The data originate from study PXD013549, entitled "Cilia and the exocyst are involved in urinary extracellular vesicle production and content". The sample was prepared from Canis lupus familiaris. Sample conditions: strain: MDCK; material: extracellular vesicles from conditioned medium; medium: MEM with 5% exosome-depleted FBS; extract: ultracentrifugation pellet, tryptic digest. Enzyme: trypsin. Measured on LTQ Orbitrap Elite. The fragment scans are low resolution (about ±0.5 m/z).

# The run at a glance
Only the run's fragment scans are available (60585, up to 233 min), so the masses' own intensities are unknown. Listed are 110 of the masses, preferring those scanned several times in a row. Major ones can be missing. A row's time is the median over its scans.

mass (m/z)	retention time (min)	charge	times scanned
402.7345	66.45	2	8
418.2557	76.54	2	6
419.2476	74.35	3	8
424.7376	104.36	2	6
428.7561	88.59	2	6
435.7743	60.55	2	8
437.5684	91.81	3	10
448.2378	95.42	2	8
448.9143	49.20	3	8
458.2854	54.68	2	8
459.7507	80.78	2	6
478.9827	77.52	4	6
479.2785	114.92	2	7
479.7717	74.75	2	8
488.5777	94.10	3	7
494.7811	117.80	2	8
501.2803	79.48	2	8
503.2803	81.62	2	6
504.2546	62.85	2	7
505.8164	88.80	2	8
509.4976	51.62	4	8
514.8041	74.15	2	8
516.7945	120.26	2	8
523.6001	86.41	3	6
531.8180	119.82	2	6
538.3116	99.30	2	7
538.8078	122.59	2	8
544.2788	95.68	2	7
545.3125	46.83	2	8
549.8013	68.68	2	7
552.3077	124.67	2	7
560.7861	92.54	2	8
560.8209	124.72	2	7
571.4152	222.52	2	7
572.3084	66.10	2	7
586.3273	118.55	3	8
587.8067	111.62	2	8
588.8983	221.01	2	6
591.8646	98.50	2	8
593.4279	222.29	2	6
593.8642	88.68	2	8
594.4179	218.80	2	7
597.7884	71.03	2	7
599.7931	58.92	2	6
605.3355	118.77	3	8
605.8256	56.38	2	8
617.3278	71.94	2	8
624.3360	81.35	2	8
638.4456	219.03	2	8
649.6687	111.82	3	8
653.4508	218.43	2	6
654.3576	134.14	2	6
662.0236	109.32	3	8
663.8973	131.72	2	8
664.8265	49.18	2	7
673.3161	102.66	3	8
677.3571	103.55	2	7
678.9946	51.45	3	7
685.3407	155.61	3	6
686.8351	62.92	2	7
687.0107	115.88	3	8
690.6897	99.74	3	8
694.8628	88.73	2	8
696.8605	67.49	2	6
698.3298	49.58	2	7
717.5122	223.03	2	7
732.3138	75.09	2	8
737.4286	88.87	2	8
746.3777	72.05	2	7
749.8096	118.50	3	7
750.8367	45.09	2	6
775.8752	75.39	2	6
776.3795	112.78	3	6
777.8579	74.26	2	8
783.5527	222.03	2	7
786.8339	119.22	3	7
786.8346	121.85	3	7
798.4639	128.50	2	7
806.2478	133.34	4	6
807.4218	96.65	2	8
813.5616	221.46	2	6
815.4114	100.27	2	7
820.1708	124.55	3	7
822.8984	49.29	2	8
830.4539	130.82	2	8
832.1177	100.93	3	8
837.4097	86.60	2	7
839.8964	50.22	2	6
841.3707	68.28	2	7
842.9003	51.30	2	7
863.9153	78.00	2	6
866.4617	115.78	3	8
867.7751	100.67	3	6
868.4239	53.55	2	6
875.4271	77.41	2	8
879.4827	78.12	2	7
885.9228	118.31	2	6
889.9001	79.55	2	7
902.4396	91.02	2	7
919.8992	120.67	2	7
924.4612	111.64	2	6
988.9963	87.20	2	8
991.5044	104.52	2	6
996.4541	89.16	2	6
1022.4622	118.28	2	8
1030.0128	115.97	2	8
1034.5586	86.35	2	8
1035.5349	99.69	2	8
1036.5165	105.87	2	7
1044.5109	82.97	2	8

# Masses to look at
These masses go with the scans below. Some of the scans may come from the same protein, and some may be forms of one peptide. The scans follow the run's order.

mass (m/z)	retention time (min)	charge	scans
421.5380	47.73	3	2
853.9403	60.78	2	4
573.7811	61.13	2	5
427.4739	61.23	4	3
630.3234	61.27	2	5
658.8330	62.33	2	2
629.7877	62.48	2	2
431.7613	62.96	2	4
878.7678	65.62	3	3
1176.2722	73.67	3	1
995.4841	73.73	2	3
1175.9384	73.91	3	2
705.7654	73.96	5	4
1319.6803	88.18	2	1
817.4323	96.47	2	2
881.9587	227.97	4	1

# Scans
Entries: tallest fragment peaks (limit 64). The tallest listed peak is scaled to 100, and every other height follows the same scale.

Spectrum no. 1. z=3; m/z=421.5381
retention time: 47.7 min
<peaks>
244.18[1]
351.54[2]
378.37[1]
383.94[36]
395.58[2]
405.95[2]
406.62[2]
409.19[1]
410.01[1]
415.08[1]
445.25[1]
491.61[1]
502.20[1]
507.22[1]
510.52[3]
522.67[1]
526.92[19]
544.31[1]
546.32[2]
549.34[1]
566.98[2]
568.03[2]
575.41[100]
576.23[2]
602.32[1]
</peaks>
Fragment assignments: 526.92: y8++; 575.41: y9++ +P; 383.94: y9+++; 510.52: b8++
Assignment: IPYC[Carbamidomethyl]NAHYPK, 99%

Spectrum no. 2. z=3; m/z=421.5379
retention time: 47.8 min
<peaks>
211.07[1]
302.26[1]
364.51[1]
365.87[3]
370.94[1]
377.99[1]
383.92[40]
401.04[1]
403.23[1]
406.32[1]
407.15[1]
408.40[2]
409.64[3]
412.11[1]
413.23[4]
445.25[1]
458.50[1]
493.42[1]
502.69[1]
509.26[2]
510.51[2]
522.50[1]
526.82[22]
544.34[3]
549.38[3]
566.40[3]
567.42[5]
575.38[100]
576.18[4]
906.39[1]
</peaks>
Same precursor as scan 1 and at about the same time. The peaks in common include scan 1's b8++, y8++, y9++ and y9+++.
Fragment assignments: 544.34: y4; 526.82: y8++; 575.38: y9++ +P; 383.92: y9+++; 510.51: b8++; 566.40: y9-H2O++
Assignment: IPYC[Carbamidomethyl]NAHYPK, 99%

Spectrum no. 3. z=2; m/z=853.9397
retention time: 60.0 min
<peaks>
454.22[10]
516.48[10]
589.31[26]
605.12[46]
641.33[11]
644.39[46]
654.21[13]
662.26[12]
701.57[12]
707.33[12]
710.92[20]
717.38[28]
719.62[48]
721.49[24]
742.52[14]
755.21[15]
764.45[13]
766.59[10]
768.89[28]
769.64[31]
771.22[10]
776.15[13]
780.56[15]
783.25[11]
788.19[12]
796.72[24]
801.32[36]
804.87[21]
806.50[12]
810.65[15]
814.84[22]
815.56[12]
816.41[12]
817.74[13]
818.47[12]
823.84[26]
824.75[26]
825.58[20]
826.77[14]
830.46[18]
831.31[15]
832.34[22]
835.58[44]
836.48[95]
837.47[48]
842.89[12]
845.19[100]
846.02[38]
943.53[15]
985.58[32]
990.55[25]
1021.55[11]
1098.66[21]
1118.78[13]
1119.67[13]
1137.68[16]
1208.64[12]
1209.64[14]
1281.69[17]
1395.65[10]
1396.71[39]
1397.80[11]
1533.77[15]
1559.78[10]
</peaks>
Fragment assignments: 589.31: y4; 717.38: y5 +Q; 830.46: y6 +L; 943.53: y7 +L; 1137.68: y8 +H[Carbamidomethyl]; 1208.64: y9 +A; 605.12: y9++; 719.62: y11++ +ND; 768.89: y12++ +V; 764.45: b7; 990.55: b9 +LL; 1118.78: b10 +Q; 1281.69: b11 +Y; 1395.65: b12 +N; 845.19: prec-H2O++
Assignment: VAVNDAH[Carbamidomethyl]LLQYNHR, 90%

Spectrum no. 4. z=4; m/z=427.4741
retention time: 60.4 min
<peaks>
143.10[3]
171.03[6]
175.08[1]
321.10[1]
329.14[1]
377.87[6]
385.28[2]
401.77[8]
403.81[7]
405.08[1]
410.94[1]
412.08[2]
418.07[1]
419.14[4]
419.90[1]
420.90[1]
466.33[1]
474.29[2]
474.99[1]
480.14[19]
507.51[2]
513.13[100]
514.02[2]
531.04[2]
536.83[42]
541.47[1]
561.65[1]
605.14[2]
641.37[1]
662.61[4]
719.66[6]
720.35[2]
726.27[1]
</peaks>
Fragment assignments: none made
Assignment: no peptide assigned

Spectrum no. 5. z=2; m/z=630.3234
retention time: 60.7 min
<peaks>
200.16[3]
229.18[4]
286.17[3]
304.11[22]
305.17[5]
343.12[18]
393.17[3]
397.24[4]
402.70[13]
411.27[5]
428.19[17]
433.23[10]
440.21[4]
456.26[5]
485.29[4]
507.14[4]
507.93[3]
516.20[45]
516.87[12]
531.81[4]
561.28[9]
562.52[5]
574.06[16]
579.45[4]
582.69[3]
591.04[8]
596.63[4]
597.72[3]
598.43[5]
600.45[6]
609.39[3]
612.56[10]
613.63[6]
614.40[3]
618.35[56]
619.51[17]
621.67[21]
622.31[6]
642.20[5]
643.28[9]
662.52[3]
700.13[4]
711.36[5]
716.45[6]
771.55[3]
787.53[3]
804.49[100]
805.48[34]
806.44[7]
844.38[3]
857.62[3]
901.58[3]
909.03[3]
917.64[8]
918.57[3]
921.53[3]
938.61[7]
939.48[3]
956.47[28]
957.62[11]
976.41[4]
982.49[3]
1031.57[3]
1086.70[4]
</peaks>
Fragment assignments: 304.11: y2 +ER; 433.23: y3 +E; 561.28: y4 +K; 618.35: y5 +G; 804.49: y6 +W; 402.70: y6++; 917.64: y7 +I; 1031.57: y8 +N; 516.20: y8++; 574.06: y9++ +D; 229.18: b2 +LD; 343.12: b3 +N; 456.26: b4 +I; 956.47: b8; 286.17: y2-H2O; 428.19: a4; 619.51: y5 M+1; 805.48: y6 M+1; 918.57: y7 M+1; 957.62: b8 M+1
Assignment: LDNIWGKEER, 99%

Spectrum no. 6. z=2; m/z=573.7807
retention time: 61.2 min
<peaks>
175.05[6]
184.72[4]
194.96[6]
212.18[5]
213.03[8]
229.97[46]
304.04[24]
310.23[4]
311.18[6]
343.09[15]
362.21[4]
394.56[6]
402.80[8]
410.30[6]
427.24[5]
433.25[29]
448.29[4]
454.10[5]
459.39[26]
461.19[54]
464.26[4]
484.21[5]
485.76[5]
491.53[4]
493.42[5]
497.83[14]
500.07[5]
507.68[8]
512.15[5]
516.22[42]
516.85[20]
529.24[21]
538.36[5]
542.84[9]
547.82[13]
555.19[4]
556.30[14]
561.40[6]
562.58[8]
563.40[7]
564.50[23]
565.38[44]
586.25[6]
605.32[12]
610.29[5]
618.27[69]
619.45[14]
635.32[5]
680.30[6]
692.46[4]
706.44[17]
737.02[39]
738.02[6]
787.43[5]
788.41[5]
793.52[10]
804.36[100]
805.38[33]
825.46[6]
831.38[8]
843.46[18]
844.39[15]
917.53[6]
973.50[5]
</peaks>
Compared with scan 5, this peptide measures about 113.09 Da lighter. Shared peaks include that scan's y2, y3, y4, y5, y6, y6++, y7 and y8++. Moved by the same mass: scan 5's b3 to 229.97 (b2 here), b4 to 343.09 (b3 here), b8 to 843.46 (b7 here).
Fragment assignments: 175.05: y1 +R; 304.04: y2 +E; 433.25: y3 +E; 561.40: y4 +K; 618.27: y5 +G; 804.36: y6 +W; 402.80: y6++; 917.53: y7 +I; 459.39: y7++; 516.22: y8++ +N; 229.97: b2 +DN; 343.09: b3 +I; 529.24: b4 +W; 586.25: b5 +G; 843.46: b7 +KE; 213.03: b2-NH3; 512.15: b4-NH3; 825.46: b7-H2O; 564.50: prec-H2O++; 619.45: y5 M+1; 805.38: y6 M+1
Assignment: DNIWGKEER, 99%

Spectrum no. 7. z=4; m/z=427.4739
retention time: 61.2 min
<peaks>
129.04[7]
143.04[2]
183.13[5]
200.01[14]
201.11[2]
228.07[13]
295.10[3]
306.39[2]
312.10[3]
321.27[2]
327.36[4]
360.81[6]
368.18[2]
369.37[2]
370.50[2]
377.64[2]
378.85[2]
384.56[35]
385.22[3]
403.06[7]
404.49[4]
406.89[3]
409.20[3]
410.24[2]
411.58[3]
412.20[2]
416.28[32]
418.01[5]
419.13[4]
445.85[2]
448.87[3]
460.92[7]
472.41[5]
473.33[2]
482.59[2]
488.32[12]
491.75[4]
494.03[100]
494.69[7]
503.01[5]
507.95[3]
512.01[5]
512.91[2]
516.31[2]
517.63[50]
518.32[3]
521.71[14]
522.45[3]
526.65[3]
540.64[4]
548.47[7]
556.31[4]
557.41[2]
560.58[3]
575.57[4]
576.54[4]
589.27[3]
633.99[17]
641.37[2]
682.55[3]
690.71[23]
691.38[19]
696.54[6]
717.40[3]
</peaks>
Fragment assignments: 312.10: y2 +HR; 589.27: y4 +YN; 717.40: y5 +Q; 384.56: y9+++; 633.99: y10++ +D; 690.71: y11++ +N; 494.03: y12+++ +V; 517.63: y13+++ +A; 228.07: b2 +[Carbamidomethyl]-VA; 556.31: b5 +VND; 200.01: a2; 488.32: y12-H2O+++ or y12-NH3+++
Assignment: [Carbamidomethyl]-VAVNDAHLLQYNHR, 80%; or something unlisted, 20%

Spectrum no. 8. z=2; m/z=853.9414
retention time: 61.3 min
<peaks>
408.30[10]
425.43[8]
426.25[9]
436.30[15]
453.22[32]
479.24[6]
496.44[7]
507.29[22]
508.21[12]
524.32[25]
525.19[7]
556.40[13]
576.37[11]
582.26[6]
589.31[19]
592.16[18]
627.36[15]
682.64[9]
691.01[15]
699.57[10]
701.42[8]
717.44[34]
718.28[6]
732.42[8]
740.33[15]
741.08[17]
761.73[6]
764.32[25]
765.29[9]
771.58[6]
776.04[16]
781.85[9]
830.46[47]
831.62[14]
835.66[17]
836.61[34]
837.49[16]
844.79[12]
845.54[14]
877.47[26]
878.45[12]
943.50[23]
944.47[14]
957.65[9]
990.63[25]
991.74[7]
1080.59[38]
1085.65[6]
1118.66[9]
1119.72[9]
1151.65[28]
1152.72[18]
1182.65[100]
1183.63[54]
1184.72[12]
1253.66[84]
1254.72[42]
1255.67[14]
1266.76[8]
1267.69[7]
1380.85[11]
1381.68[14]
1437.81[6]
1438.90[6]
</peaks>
The same precursor as scan 3. A modification may sit on another residue here, which would move the fragments between the two sites. The peaks in common include that scan's b7, b9, b10, y4, y5, y6 and y7.
Fragment assignments: 426.25: y3 +NHR; 589.31: y4 +Y; 717.44: y5 +Q; 830.46: y6 +L; 943.50: y7 +L; 1080.59: y8 +H; 1151.65: y9 +A; 576.37: y9++; 1266.76: y10 +D; 1380.85: y11 +N; 691.01: y11++; 740.33: y12++ +V; 776.04: y13++ +A; 556.40: b5; 627.36: b6 +A; 764.32: b7 +H; 877.47: b8 +L; 990.63: b9 +L; 1118.66: b10 +Q; 408.30: y3-H2O; 718.28: y5 M+1; 765.29: b7 M+1; 831.62: y6 M+1; 878.45: b8 M+1; 944.47: y7 M+1; 991.74: b9 M+1; 1152.72: y9 M+1; 1267.69: y10 M+1
Assignment: [Carbamidomethyl]-VAVNDAHLLQYNHR, 90%

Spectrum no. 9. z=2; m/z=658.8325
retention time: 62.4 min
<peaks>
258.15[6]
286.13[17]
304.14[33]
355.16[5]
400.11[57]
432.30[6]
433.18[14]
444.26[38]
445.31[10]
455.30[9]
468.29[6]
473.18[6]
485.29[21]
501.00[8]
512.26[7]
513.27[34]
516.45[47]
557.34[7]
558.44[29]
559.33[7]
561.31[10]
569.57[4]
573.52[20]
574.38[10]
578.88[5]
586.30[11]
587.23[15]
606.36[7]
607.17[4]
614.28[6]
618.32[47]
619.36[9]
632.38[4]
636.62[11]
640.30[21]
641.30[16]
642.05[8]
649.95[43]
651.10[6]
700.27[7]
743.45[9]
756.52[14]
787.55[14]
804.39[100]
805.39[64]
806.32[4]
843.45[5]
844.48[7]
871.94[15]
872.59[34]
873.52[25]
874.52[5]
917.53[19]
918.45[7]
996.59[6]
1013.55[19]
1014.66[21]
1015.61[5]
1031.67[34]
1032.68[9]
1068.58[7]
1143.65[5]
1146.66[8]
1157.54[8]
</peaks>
Relative to scan 5, the neutral mass is about 57.02 Da heavier. Recurring here: scan 5's y2, y3, y4, y5, y6, y7, y8 and y8++. Moved by the same mass: that scan's b2 to 286.13, b3 to 400.11, b4 to 513.27, b8 to 1013.55.
Fragment assignments: 304.14: y2 +ER; 433.18: y3 +E; 561.31: y4 +K; 618.32: y5 +G; 804.39: y6 +W; 917.53: y7 +I; 1031.67: y8 +N; 516.45: y8++; 1146.66: y9 +D; 286.13: b2 +[Carbamidomethyl]-LD; 400.11: b3 +N; 513.27: b4 +I; 756.52: b6 +WG; 1013.55: b8 +KE; 996.59: b8-NH3; 258.15: a2; 485.29: a4; 649.95: prec-H2O++; 619.36: y5 M+1; 805.39: y6 M+1; 918.45: y7 M+1; 1032.68: y8 M+1
Assignment: [Carbamidomethyl]-LDNIWGKEER, 90%

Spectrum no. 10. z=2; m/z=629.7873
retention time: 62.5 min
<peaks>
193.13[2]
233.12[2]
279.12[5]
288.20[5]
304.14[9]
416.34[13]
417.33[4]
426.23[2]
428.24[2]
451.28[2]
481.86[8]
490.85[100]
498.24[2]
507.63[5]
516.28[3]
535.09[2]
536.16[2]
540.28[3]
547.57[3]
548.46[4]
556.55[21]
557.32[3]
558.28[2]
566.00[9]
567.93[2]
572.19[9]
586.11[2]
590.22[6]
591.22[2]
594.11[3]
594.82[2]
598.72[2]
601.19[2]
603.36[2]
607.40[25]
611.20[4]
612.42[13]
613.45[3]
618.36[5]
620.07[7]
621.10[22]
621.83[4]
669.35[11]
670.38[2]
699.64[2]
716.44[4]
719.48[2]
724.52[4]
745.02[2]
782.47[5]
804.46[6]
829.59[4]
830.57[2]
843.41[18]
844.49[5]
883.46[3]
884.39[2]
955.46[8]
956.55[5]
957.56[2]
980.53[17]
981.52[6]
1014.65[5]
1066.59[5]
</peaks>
Fragment assignments: none made
Assignment: no confident match

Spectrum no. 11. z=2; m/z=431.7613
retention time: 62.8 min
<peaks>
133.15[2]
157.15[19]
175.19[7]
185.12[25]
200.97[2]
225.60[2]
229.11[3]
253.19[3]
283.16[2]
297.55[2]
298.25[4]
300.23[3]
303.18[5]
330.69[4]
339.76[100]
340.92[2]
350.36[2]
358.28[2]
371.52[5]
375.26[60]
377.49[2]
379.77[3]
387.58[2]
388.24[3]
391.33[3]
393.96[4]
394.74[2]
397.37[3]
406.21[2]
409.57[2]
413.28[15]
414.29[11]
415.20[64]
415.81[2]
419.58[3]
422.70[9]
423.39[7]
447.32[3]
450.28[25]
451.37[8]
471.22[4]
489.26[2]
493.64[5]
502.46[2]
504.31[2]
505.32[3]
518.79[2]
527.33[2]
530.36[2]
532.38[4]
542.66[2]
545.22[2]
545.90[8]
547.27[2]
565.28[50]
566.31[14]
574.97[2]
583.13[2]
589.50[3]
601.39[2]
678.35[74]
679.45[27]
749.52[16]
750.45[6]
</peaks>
Fragment assignments: 175.19: y1 +R; 303.18: y2 +K; 450.28: y3 +F; 565.28: y4 +D; 678.35: y5 +L; 339.76: y5++; 749.52: y6 +A; 375.26: y6++; 185.12: b2 +LA; 298.25: b3 +L; 413.28: b4 +D; 157.15: a2 or y1-H2O; 422.70: prec-H2O++; 451.37: y3 M+1; 566.31: y4 M+1; 679.45: y5 M+1; 750.45: y6 M+1
Assignment: LALDFKR, 99%

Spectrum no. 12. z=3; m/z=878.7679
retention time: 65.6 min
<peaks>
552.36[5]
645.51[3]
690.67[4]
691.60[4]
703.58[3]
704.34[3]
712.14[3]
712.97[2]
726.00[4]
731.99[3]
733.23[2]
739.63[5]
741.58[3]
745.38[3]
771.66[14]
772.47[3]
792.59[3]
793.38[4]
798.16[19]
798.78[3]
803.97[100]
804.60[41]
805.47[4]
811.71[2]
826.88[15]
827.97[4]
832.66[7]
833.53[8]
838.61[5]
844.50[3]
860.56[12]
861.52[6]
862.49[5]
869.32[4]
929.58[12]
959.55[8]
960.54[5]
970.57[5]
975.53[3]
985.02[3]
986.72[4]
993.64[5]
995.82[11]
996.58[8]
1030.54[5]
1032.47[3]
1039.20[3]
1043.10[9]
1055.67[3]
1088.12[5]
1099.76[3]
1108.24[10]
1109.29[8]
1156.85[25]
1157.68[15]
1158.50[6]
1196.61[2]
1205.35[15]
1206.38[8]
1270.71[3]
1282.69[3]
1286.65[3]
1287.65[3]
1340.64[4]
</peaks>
Fragment assignments: 1030.54: y10; 1286.65: y13 +GAQ; 995.82: y19++; 1108.24: y21++ +PQ; 1156.85: y22++ +P; 771.66: y22+++; 1205.35: y23++ +P; 803.97: y23+++; 645.51: b7; 970.57: b10 +PLD; 1088.12: b22++; 959.55: y9 or b20++; 1287.65: y13 M+1
Assignment: PGAPPPQPLDLQHGAQAGANTRPC[Carbamidomethyl]PS, 90%

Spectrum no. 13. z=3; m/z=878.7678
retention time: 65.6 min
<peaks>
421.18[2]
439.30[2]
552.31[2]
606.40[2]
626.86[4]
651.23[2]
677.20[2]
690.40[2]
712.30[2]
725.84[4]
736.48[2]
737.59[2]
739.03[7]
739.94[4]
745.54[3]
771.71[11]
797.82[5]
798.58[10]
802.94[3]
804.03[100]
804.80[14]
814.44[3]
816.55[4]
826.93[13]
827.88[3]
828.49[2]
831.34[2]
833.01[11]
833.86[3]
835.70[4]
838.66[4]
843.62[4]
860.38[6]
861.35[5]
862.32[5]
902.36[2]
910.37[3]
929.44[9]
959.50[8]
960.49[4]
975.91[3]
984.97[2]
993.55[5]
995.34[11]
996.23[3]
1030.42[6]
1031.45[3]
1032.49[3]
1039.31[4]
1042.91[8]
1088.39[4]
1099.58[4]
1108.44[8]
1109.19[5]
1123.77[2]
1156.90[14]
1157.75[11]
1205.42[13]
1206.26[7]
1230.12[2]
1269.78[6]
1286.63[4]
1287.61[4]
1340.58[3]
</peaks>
The same precursor as scan 12 and at about the same time. The peaks in common include scan 12's y10, y13, y19++, y22++, y22+++, y23++ and y23+++.
Fragment assignments: 831.34: y7; 1030.42: y10 +AGA; 1286.63: y13 +GAQ; 712.30: y14++ +H; 833.01: y16++ +LQ; 995.34: y19++ +PLD; 1156.90: y22++ +PPQ; 771.71: y22+++; 1205.42: y23++ +P; 804.03: y23+++; 802.94: b16++; 959.50: y9 or b20++; 1031.45: y10 M+1
Assignment: PGAPPPQPLDLQHGAQAGANTRPC[Carbamidomethyl]PS, 99%

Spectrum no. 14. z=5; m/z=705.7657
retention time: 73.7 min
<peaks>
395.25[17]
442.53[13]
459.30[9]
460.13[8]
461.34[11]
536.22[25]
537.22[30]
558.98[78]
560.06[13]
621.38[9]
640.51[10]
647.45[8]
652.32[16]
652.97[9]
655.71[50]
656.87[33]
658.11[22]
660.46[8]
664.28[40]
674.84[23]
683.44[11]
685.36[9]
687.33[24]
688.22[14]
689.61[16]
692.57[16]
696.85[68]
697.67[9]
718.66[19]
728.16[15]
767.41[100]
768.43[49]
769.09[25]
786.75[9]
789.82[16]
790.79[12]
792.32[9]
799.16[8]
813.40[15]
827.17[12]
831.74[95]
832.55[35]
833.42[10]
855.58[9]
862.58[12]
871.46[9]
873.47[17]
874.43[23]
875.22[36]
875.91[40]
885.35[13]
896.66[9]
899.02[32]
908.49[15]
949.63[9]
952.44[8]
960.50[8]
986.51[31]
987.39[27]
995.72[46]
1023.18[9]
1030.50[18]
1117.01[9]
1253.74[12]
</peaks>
Fragment assignments: 1030.50: y10; 995.72: y19++; 558.98: b11++; 875.22: b26+++; 899.02: b27+++ +A; 813.40: y7-H2O; 874.43: b8-NH3; 664.28: b6 or y19+++; 873.47: b17++ or b8-H2O
Assignment: NLVLHSARPGAPPPQPLDLQHGAQAGANTRPC[Carbamidomethyl]PS, 90%

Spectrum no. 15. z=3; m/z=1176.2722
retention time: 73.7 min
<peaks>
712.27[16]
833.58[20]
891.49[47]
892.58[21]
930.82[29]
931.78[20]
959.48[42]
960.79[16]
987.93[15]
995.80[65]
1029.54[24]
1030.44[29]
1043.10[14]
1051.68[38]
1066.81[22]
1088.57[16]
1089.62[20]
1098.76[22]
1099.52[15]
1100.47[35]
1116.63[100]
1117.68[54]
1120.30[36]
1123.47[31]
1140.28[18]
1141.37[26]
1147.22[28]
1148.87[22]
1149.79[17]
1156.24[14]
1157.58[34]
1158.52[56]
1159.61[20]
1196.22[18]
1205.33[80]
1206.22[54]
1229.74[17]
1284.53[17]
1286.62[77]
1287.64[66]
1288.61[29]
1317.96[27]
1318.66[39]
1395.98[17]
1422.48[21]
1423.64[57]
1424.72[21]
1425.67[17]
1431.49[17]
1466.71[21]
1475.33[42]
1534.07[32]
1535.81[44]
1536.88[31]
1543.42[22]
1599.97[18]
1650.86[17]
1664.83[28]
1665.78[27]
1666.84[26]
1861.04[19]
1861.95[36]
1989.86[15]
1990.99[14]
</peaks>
Fragment assignments: 959.48: y9; 1030.44: y10 +A; 1158.52: y11 +Q; 1286.62: y13 +GA; 1423.64: y14 +H; 712.27: y14++; 1664.83: y16 +LQ; 1989.86: y19 +PLD; 995.80: y19++; 1205.33: y23++; 1317.96: y26++ +PGA; 1431.49: y28++ +AR; 1543.42: y30++ +HS; 1029.54: y30+++; 1599.97: y31++ +L; 1066.81: y31+++; 891.49: b8; 1116.63: b11 +PGA; 1535.81: b15; 1861.04: b18 +PLD; 987.93: b19++ +L; 1051.68: b20++ +Q; 1120.30: b21++ +H; 1148.87: b22++ +G; 1196.22: y23-H2O++; 1395.98: y27++ or b28-H2O++; 892.58: b8 M+1; 1117.68: b11 M+1; 1159.61: y11 M+1; 1287.64: y13 M+1; 1424.72: y14 M+1; 1536.88: b15 M+1; 1665.78: y16 M+1; 1990.99: y19 M+1
Assignment: NLVLHSARPGAPPPQPLDLQHGAQAGANTRPC[Carbamidomethyl]PS at M+2, 85%; or something unlisted, 15%

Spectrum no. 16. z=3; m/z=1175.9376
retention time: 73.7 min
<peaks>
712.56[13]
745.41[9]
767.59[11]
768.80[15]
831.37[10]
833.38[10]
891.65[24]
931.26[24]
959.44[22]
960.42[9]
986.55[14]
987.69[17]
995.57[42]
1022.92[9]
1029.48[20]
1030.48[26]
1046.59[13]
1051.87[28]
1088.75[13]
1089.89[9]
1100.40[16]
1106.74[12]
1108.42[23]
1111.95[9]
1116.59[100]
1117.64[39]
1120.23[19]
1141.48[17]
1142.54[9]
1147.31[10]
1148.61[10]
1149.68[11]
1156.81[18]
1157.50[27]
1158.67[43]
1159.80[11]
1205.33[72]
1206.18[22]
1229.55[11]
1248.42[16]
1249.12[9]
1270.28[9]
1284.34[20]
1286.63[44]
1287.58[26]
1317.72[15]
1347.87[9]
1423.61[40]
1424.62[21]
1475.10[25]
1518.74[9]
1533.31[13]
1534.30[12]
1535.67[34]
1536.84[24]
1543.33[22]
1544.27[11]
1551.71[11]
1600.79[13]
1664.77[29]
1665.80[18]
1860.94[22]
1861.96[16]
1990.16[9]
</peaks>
Fragment assignments: 831.37: y7; 959.44: y9 +GA; 1030.48: y10 +A; 1158.67: y11 +Q; 1229.55: y12 +A; 1286.63: y13 +G; 1423.61: y14 +H; 712.56: y14++; 1551.71: y15 +Q; 1664.77: y16 +L; 995.57: y19++ +PLD; 1156.81: y22++ +PPQ; 1205.33: y23++ +P; 1317.72: y26++ +PGA; 1475.10: y29++ +SAR; 1543.33: y30++ +H; 1029.48: y30+++; 891.65: b8; 1116.59: b11 +PGA; 1535.67: b15; 1860.94: b18 +PLD; 987.69: b19++ +L; 1051.87: b20++ +Q; 1120.23: b21++ +H; 1148.61: b22++ +G; 1248.42: b24++ +AQ; 1347.87: b27++ +AGA; 1533.31: b30++ +NTR; 1141.48: y11-NH3; 986.55: y19-H2O++; 1108.42: y21++ or b32+++; 960.42: y9 M+1; 1117.64: b11 M+1; 1142.54: y11-NH3 M+1; 1159.80: y11 M+1; 1287.58: y13 M+1; 1424.62: y14 M+1; 1536.84: b15 M+1; 1665.80: y16 M+1; 1861.96: b18 M+1
Assignment: NLVLHSARPGAPPPQPLDLQHGAQAGANTRPC[Carbamidomethyl]PS at M+1, 98%

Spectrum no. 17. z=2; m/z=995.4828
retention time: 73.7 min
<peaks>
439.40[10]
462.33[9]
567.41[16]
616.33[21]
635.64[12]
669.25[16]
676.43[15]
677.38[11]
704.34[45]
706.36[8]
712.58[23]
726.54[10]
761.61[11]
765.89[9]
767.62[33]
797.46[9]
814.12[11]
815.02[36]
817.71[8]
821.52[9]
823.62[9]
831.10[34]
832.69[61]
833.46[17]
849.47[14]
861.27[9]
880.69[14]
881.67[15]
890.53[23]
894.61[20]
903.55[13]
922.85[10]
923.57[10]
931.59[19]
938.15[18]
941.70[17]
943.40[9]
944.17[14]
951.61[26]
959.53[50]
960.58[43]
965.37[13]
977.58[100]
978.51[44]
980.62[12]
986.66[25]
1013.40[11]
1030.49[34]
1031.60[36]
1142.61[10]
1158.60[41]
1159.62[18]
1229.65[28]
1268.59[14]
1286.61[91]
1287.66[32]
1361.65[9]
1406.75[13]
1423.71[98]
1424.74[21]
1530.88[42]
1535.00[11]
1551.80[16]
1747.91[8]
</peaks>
Compared with scan 13, the neutral mass is about 644.33 Da lighter. Recurring here: scan 13's y10, y13 and y14++.
Fragment assignments: 616.33: y5; 959.53: y9; 1030.49: y10 +A; 1158.60: y11 +Q; 1229.65: y12 +A; 1286.61: y13 +G; 1423.71: y14 +H; 712.58: y14++; 1551.80: y15 +Q; 890.53: y17++ +DL; 439.40: b4; 567.41: b5 +Q; 704.34: b6 +H; 761.61: b7 +G; 1031.60: b10 +AQA; 1530.88: b15; 894.61: b17++ +PC[Carbamidomethyl]; 767.62: y15-H2O++; 881.67: y17-H2O++; 938.15: y18-H2O++; 1142.61: b12-NH3; 676.43: a6; 832.69: b8 or y16++; 986.66: prec-H2O++; 1287.66: y13 M+1; 1424.74: y14 M+1
Assignment: PLDLQHGAQAGANTRPC[Carbamidomethyl]PS, 99%

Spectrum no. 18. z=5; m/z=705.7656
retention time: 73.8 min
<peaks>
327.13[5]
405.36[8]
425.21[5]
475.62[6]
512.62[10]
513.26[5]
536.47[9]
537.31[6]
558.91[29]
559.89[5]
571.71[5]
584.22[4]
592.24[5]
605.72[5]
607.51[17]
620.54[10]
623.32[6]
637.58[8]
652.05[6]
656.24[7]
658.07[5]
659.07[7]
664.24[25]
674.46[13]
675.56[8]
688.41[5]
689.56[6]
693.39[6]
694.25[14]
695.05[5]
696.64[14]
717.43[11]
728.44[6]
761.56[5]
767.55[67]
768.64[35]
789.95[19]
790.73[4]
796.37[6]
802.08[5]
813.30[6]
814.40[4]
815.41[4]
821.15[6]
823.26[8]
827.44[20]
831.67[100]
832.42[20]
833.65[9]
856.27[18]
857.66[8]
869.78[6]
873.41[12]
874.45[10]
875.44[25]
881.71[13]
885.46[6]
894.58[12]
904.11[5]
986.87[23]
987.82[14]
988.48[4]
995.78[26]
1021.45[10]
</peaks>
Same precursor as scan 14 and at about the same time. The peaks in common include that scan's b11++, b26+++ and y19++.
Fragment assignments: 717.43: y6; 831.67: y7 +N; 995.78: y19++; 327.13: b3 +NLV; 558.91: b11++; 607.51: b12++ +P; 789.95: b23+++; 875.44: b26+++ +QAG; 885.46: y8-NH3; 881.71: y17-H2O++; 664.24: y19+++ or b6
Assignment: NLVLHSARPGAPPPQPLDLQHGAQAGANTRPC[Carbamidomethyl]PS, 99%

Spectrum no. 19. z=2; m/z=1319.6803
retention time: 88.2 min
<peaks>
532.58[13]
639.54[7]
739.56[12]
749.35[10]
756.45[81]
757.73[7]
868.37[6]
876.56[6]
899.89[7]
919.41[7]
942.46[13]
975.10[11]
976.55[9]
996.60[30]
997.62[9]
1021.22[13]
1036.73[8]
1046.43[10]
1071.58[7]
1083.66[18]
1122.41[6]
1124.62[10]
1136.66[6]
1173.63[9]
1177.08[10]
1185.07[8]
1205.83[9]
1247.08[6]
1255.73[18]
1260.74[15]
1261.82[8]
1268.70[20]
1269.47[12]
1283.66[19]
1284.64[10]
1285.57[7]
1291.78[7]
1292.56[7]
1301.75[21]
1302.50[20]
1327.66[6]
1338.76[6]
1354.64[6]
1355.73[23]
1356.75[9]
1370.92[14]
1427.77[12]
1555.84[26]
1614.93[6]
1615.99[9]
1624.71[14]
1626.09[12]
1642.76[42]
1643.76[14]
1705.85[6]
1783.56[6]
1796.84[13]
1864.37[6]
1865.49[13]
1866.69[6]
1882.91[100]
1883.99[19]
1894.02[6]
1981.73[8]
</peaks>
Fragment assignments: 996.60: y10; 1083.66: y11 +S; 1268.70: y13 +GQ; 1355.73: y14 +S; 1882.91: y19; 756.45: b7; 942.46: b9 +GE; 1071.58: b10 +E; 1283.66: b12 +LV; 1427.77: b14 +SG; 1555.84: b15 +Q; 1642.76: b16 +S; 1796.84: b18 +PG; 1894.02: b19 +P; 1338.76: y14-NH3; 739.56: b7-NH3; 1255.73: a12; 1614.93: a16; 997.62: y10 M+1; 1284.64: b12 M+1; 1356.75: y14 M+1; 1643.76: b16 M+1; 1883.99: y19 M+1
Assignment: RGSIQVDGEELVSGQSPGPNVAVNTK, 99%

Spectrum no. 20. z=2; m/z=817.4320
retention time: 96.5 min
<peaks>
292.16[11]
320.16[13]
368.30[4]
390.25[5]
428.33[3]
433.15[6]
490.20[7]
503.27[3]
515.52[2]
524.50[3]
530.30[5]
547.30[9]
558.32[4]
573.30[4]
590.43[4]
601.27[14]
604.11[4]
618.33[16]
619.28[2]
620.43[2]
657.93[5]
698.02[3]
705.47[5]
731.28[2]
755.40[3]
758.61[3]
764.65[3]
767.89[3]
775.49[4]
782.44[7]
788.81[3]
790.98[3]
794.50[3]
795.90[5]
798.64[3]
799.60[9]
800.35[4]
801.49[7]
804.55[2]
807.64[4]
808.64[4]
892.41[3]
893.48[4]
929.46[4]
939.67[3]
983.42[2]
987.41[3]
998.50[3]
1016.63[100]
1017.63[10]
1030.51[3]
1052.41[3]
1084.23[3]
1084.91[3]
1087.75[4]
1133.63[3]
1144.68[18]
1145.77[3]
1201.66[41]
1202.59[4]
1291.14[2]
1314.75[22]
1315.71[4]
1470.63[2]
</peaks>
Fragment assignments: 390.25: y4; 503.27: y5 +L; 705.47: y7 +TT; 804.55: y8 +V; 1016.63: y10 +PD; 1087.75: y11 +A; 1144.68: y12 +G; 1201.66: y13 +G; 1314.75: y14 +I; 657.93: y14++; 320.16: b2 +[Carbamidomethyl]-VY; 433.15: b3 +I; 490.20: b4 +G; 547.30: b5 +G; 618.33: b6 +A; 929.46: b9 +PDV; 1030.51: b10 +T; 998.50: y10-H2O; 292.16: a2; 590.43: a6; 601.27: y13++ or b6-NH3; 808.64: prec-H2O++; 619.28: b6 M+1; 1017.63: y10 M+1; 1145.77: y12 M+1; 1202.59: y13 M+1; 1315.71: y14 M+1
Assignment: [Carbamidomethyl]-VYIGGAPDVTTLTGGR, 60%; or something unlisted, 40%

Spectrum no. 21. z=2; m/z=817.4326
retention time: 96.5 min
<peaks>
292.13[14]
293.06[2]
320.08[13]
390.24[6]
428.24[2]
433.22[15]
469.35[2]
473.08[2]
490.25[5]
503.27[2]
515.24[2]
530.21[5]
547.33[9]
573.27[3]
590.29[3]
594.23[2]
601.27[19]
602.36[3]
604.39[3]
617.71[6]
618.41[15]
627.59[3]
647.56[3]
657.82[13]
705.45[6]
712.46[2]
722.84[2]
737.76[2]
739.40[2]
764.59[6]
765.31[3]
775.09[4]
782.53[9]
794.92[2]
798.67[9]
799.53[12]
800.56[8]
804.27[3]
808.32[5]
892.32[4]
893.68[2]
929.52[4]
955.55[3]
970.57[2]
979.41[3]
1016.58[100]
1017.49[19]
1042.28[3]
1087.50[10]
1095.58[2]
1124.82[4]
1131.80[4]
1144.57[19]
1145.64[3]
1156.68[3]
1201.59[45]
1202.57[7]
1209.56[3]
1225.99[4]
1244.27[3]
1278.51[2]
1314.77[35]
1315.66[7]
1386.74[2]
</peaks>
Fragment assignments: 390.24: y4; 503.27: y5 +L; 604.39: y6 +T; 705.45: y7 +T; 1016.58: y10 +PDV; 1087.50: y11 +A; 1144.57: y12 +G; 1201.59: y13 +G; 1314.77: y14 +I; 657.82: y14++; 739.40: y15++ +Y; 320.08: b2 +[Carbamidomethyl]-VY; 433.22: b3 +I; 490.25: b4 +G; 547.33: b5 +G; 618.41: b6 +A; 929.52: b9 +PDV; 292.13: a2; 590.29: a6; 601.27: y13++ or b6-NH3; 1017.49: y10 M+1; 1145.64: y12 M+1; 1202.57: y13 M+1; 1315.66: y14 M+1
Assignment: [Carbamidomethyl]-VYIGGAPDVTTLTGGR, 85%; or something unlisted, 15%

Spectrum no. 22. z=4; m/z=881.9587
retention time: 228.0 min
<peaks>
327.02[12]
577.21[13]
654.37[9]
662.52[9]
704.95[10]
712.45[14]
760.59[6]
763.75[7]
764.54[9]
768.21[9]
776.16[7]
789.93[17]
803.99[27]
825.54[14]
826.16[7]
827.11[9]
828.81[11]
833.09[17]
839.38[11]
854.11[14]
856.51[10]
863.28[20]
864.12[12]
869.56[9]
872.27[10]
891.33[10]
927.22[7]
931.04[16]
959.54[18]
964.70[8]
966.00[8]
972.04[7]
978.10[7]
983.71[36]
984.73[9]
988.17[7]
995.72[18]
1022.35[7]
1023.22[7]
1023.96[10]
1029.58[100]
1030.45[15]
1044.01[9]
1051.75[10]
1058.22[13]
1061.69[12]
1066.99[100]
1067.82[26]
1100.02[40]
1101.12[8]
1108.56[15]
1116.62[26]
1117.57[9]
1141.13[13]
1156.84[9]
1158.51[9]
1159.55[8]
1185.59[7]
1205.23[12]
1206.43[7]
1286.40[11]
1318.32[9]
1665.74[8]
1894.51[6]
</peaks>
Same neutral mass as scan 18, at another charge, but 154 min later. The peaks in common include that scan's b3, b23+++ and y19++.
Fragment assignments: 959.54: y9; 1158.51: y11 +QA; 1286.40: y13 +GA; 712.45: y14++ +H; 776.16: y15++ +Q; 833.09: y16++ +L; 995.72: y19++ +PLD; 1156.84: y22++ +PPQ; 1205.23: y23++ +P; 803.99: y23+++; 983.71: y29+++; 1029.58: y30+++ +H; 1066.99: y31+++ +L; 1100.02: y32+++ +V; 327.02: b3 +NLV; 577.21: b5 +LH; 891.33: b8 +SAR; 1116.62: b11 +PGA; 1051.75: b20++; 789.93: b23+++ +HGA; 1185.59: a12; 931.04: b18++ or y27+++; 1117.57: b11 M+1; 1159.55: y11 M+1
Assignment: NLVLHSARPGAPPPQPLDLQHGAQAGANTRPC[Carbamidomethyl]PS, 99%

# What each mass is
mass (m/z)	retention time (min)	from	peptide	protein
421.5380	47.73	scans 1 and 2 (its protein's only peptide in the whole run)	IPYC[Carbamidomethyl]NAHYPK	LASP1 (rests on one peptide)
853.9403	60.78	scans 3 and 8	VAVNDAH[Carbamidomethyl]LLQYNHR	LGALS3
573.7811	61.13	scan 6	DNIWGKEER	LGALS3
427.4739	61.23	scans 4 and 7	[Carbamidomethyl]-VAVNDAHLLQYNHR (uncertain)	LGALS3, if the peptide is right
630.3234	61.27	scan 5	LDNIWGKEER	LGALS3
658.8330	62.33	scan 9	[Carbamidomethyl]-LDNIWGKEER	LGALS3
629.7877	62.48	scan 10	not assigned	-
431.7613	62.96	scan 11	LALDFKR	LGALS3 (or a close relative)
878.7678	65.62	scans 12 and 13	PGAPPPQPLDLQHGAQAGANTRPC[Carbamidomethyl]PS	Basement membrane-specific heparan sulfate proteoglycan core protein (A0A8C0RWF7)
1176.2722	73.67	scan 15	NLVLHSARPGAPPPQPLDLQHGAQAGANTRPC[Carbamidomethyl]PS at M+2	Basement membrane-specific heparan sulfate proteoglycan core protein (A0A8C0RWF7)
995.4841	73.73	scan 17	PLDLQHGAQAGANTRPC[Carbamidomethyl]PS	Basement membrane-specific heparan sulfate proteoglycan core protein (A0A8C0RWF7)
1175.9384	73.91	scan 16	NLVLHSARPGAPPPQPLDLQHGAQAGANTRPC[Carbamidomethyl]PS at M+1	Basement membrane-specific heparan sulfate proteoglycan core protein (A0A8C0RWF7)
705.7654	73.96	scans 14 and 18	NLVLHSARPGAPPPQPLDLQHGAQAGANTRPC[Carbamidomethyl]PS	Basement membrane-specific heparan sulfate proteoglycan core protein (A0A8C0RWF7)
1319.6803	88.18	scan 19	RGSIQVDGEELVSGQSPGPNVAVNTK	Basement membrane-specific heparan sulfate proteoglycan core protein (A0A8C0RWF7)
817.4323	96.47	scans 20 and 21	[Carbamidomethyl]-VYIGGAPDVTTLTGGR	Basement membrane-specific heparan sulfate proteoglycan core protein (A0A8C0RWF7)
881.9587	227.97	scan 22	NLVLHSARPGAPPPQPLDLQHGAQAGANTRPC[Carbamidomethyl]PS	Basement membrane-specific heparan sulfate proteoglycan core protein (A0A8C0RWF7)

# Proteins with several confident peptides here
- Scans 3, 5, 6, 8, 9 and 11: 4 peptides of Galectin-3 (LGALS3, P38486). These scans cover residues 191-197, 223-232 and 257-270 of its 296 residues. 1 of the peptides could also come from a close relative. Scan 7 may belong here too.
- Scans 12, 13, 14, 15, 16, 17, 18, 19, 21 and 22: 5 peptides of Basement membrane-specific heparan sulfate proteoglycan core protein (A0A8C0RWF7). These scans cover residues 3987-4012, 4015-4030 and 4041-4074 of its 4074 residues. Scan 20 may belong here too.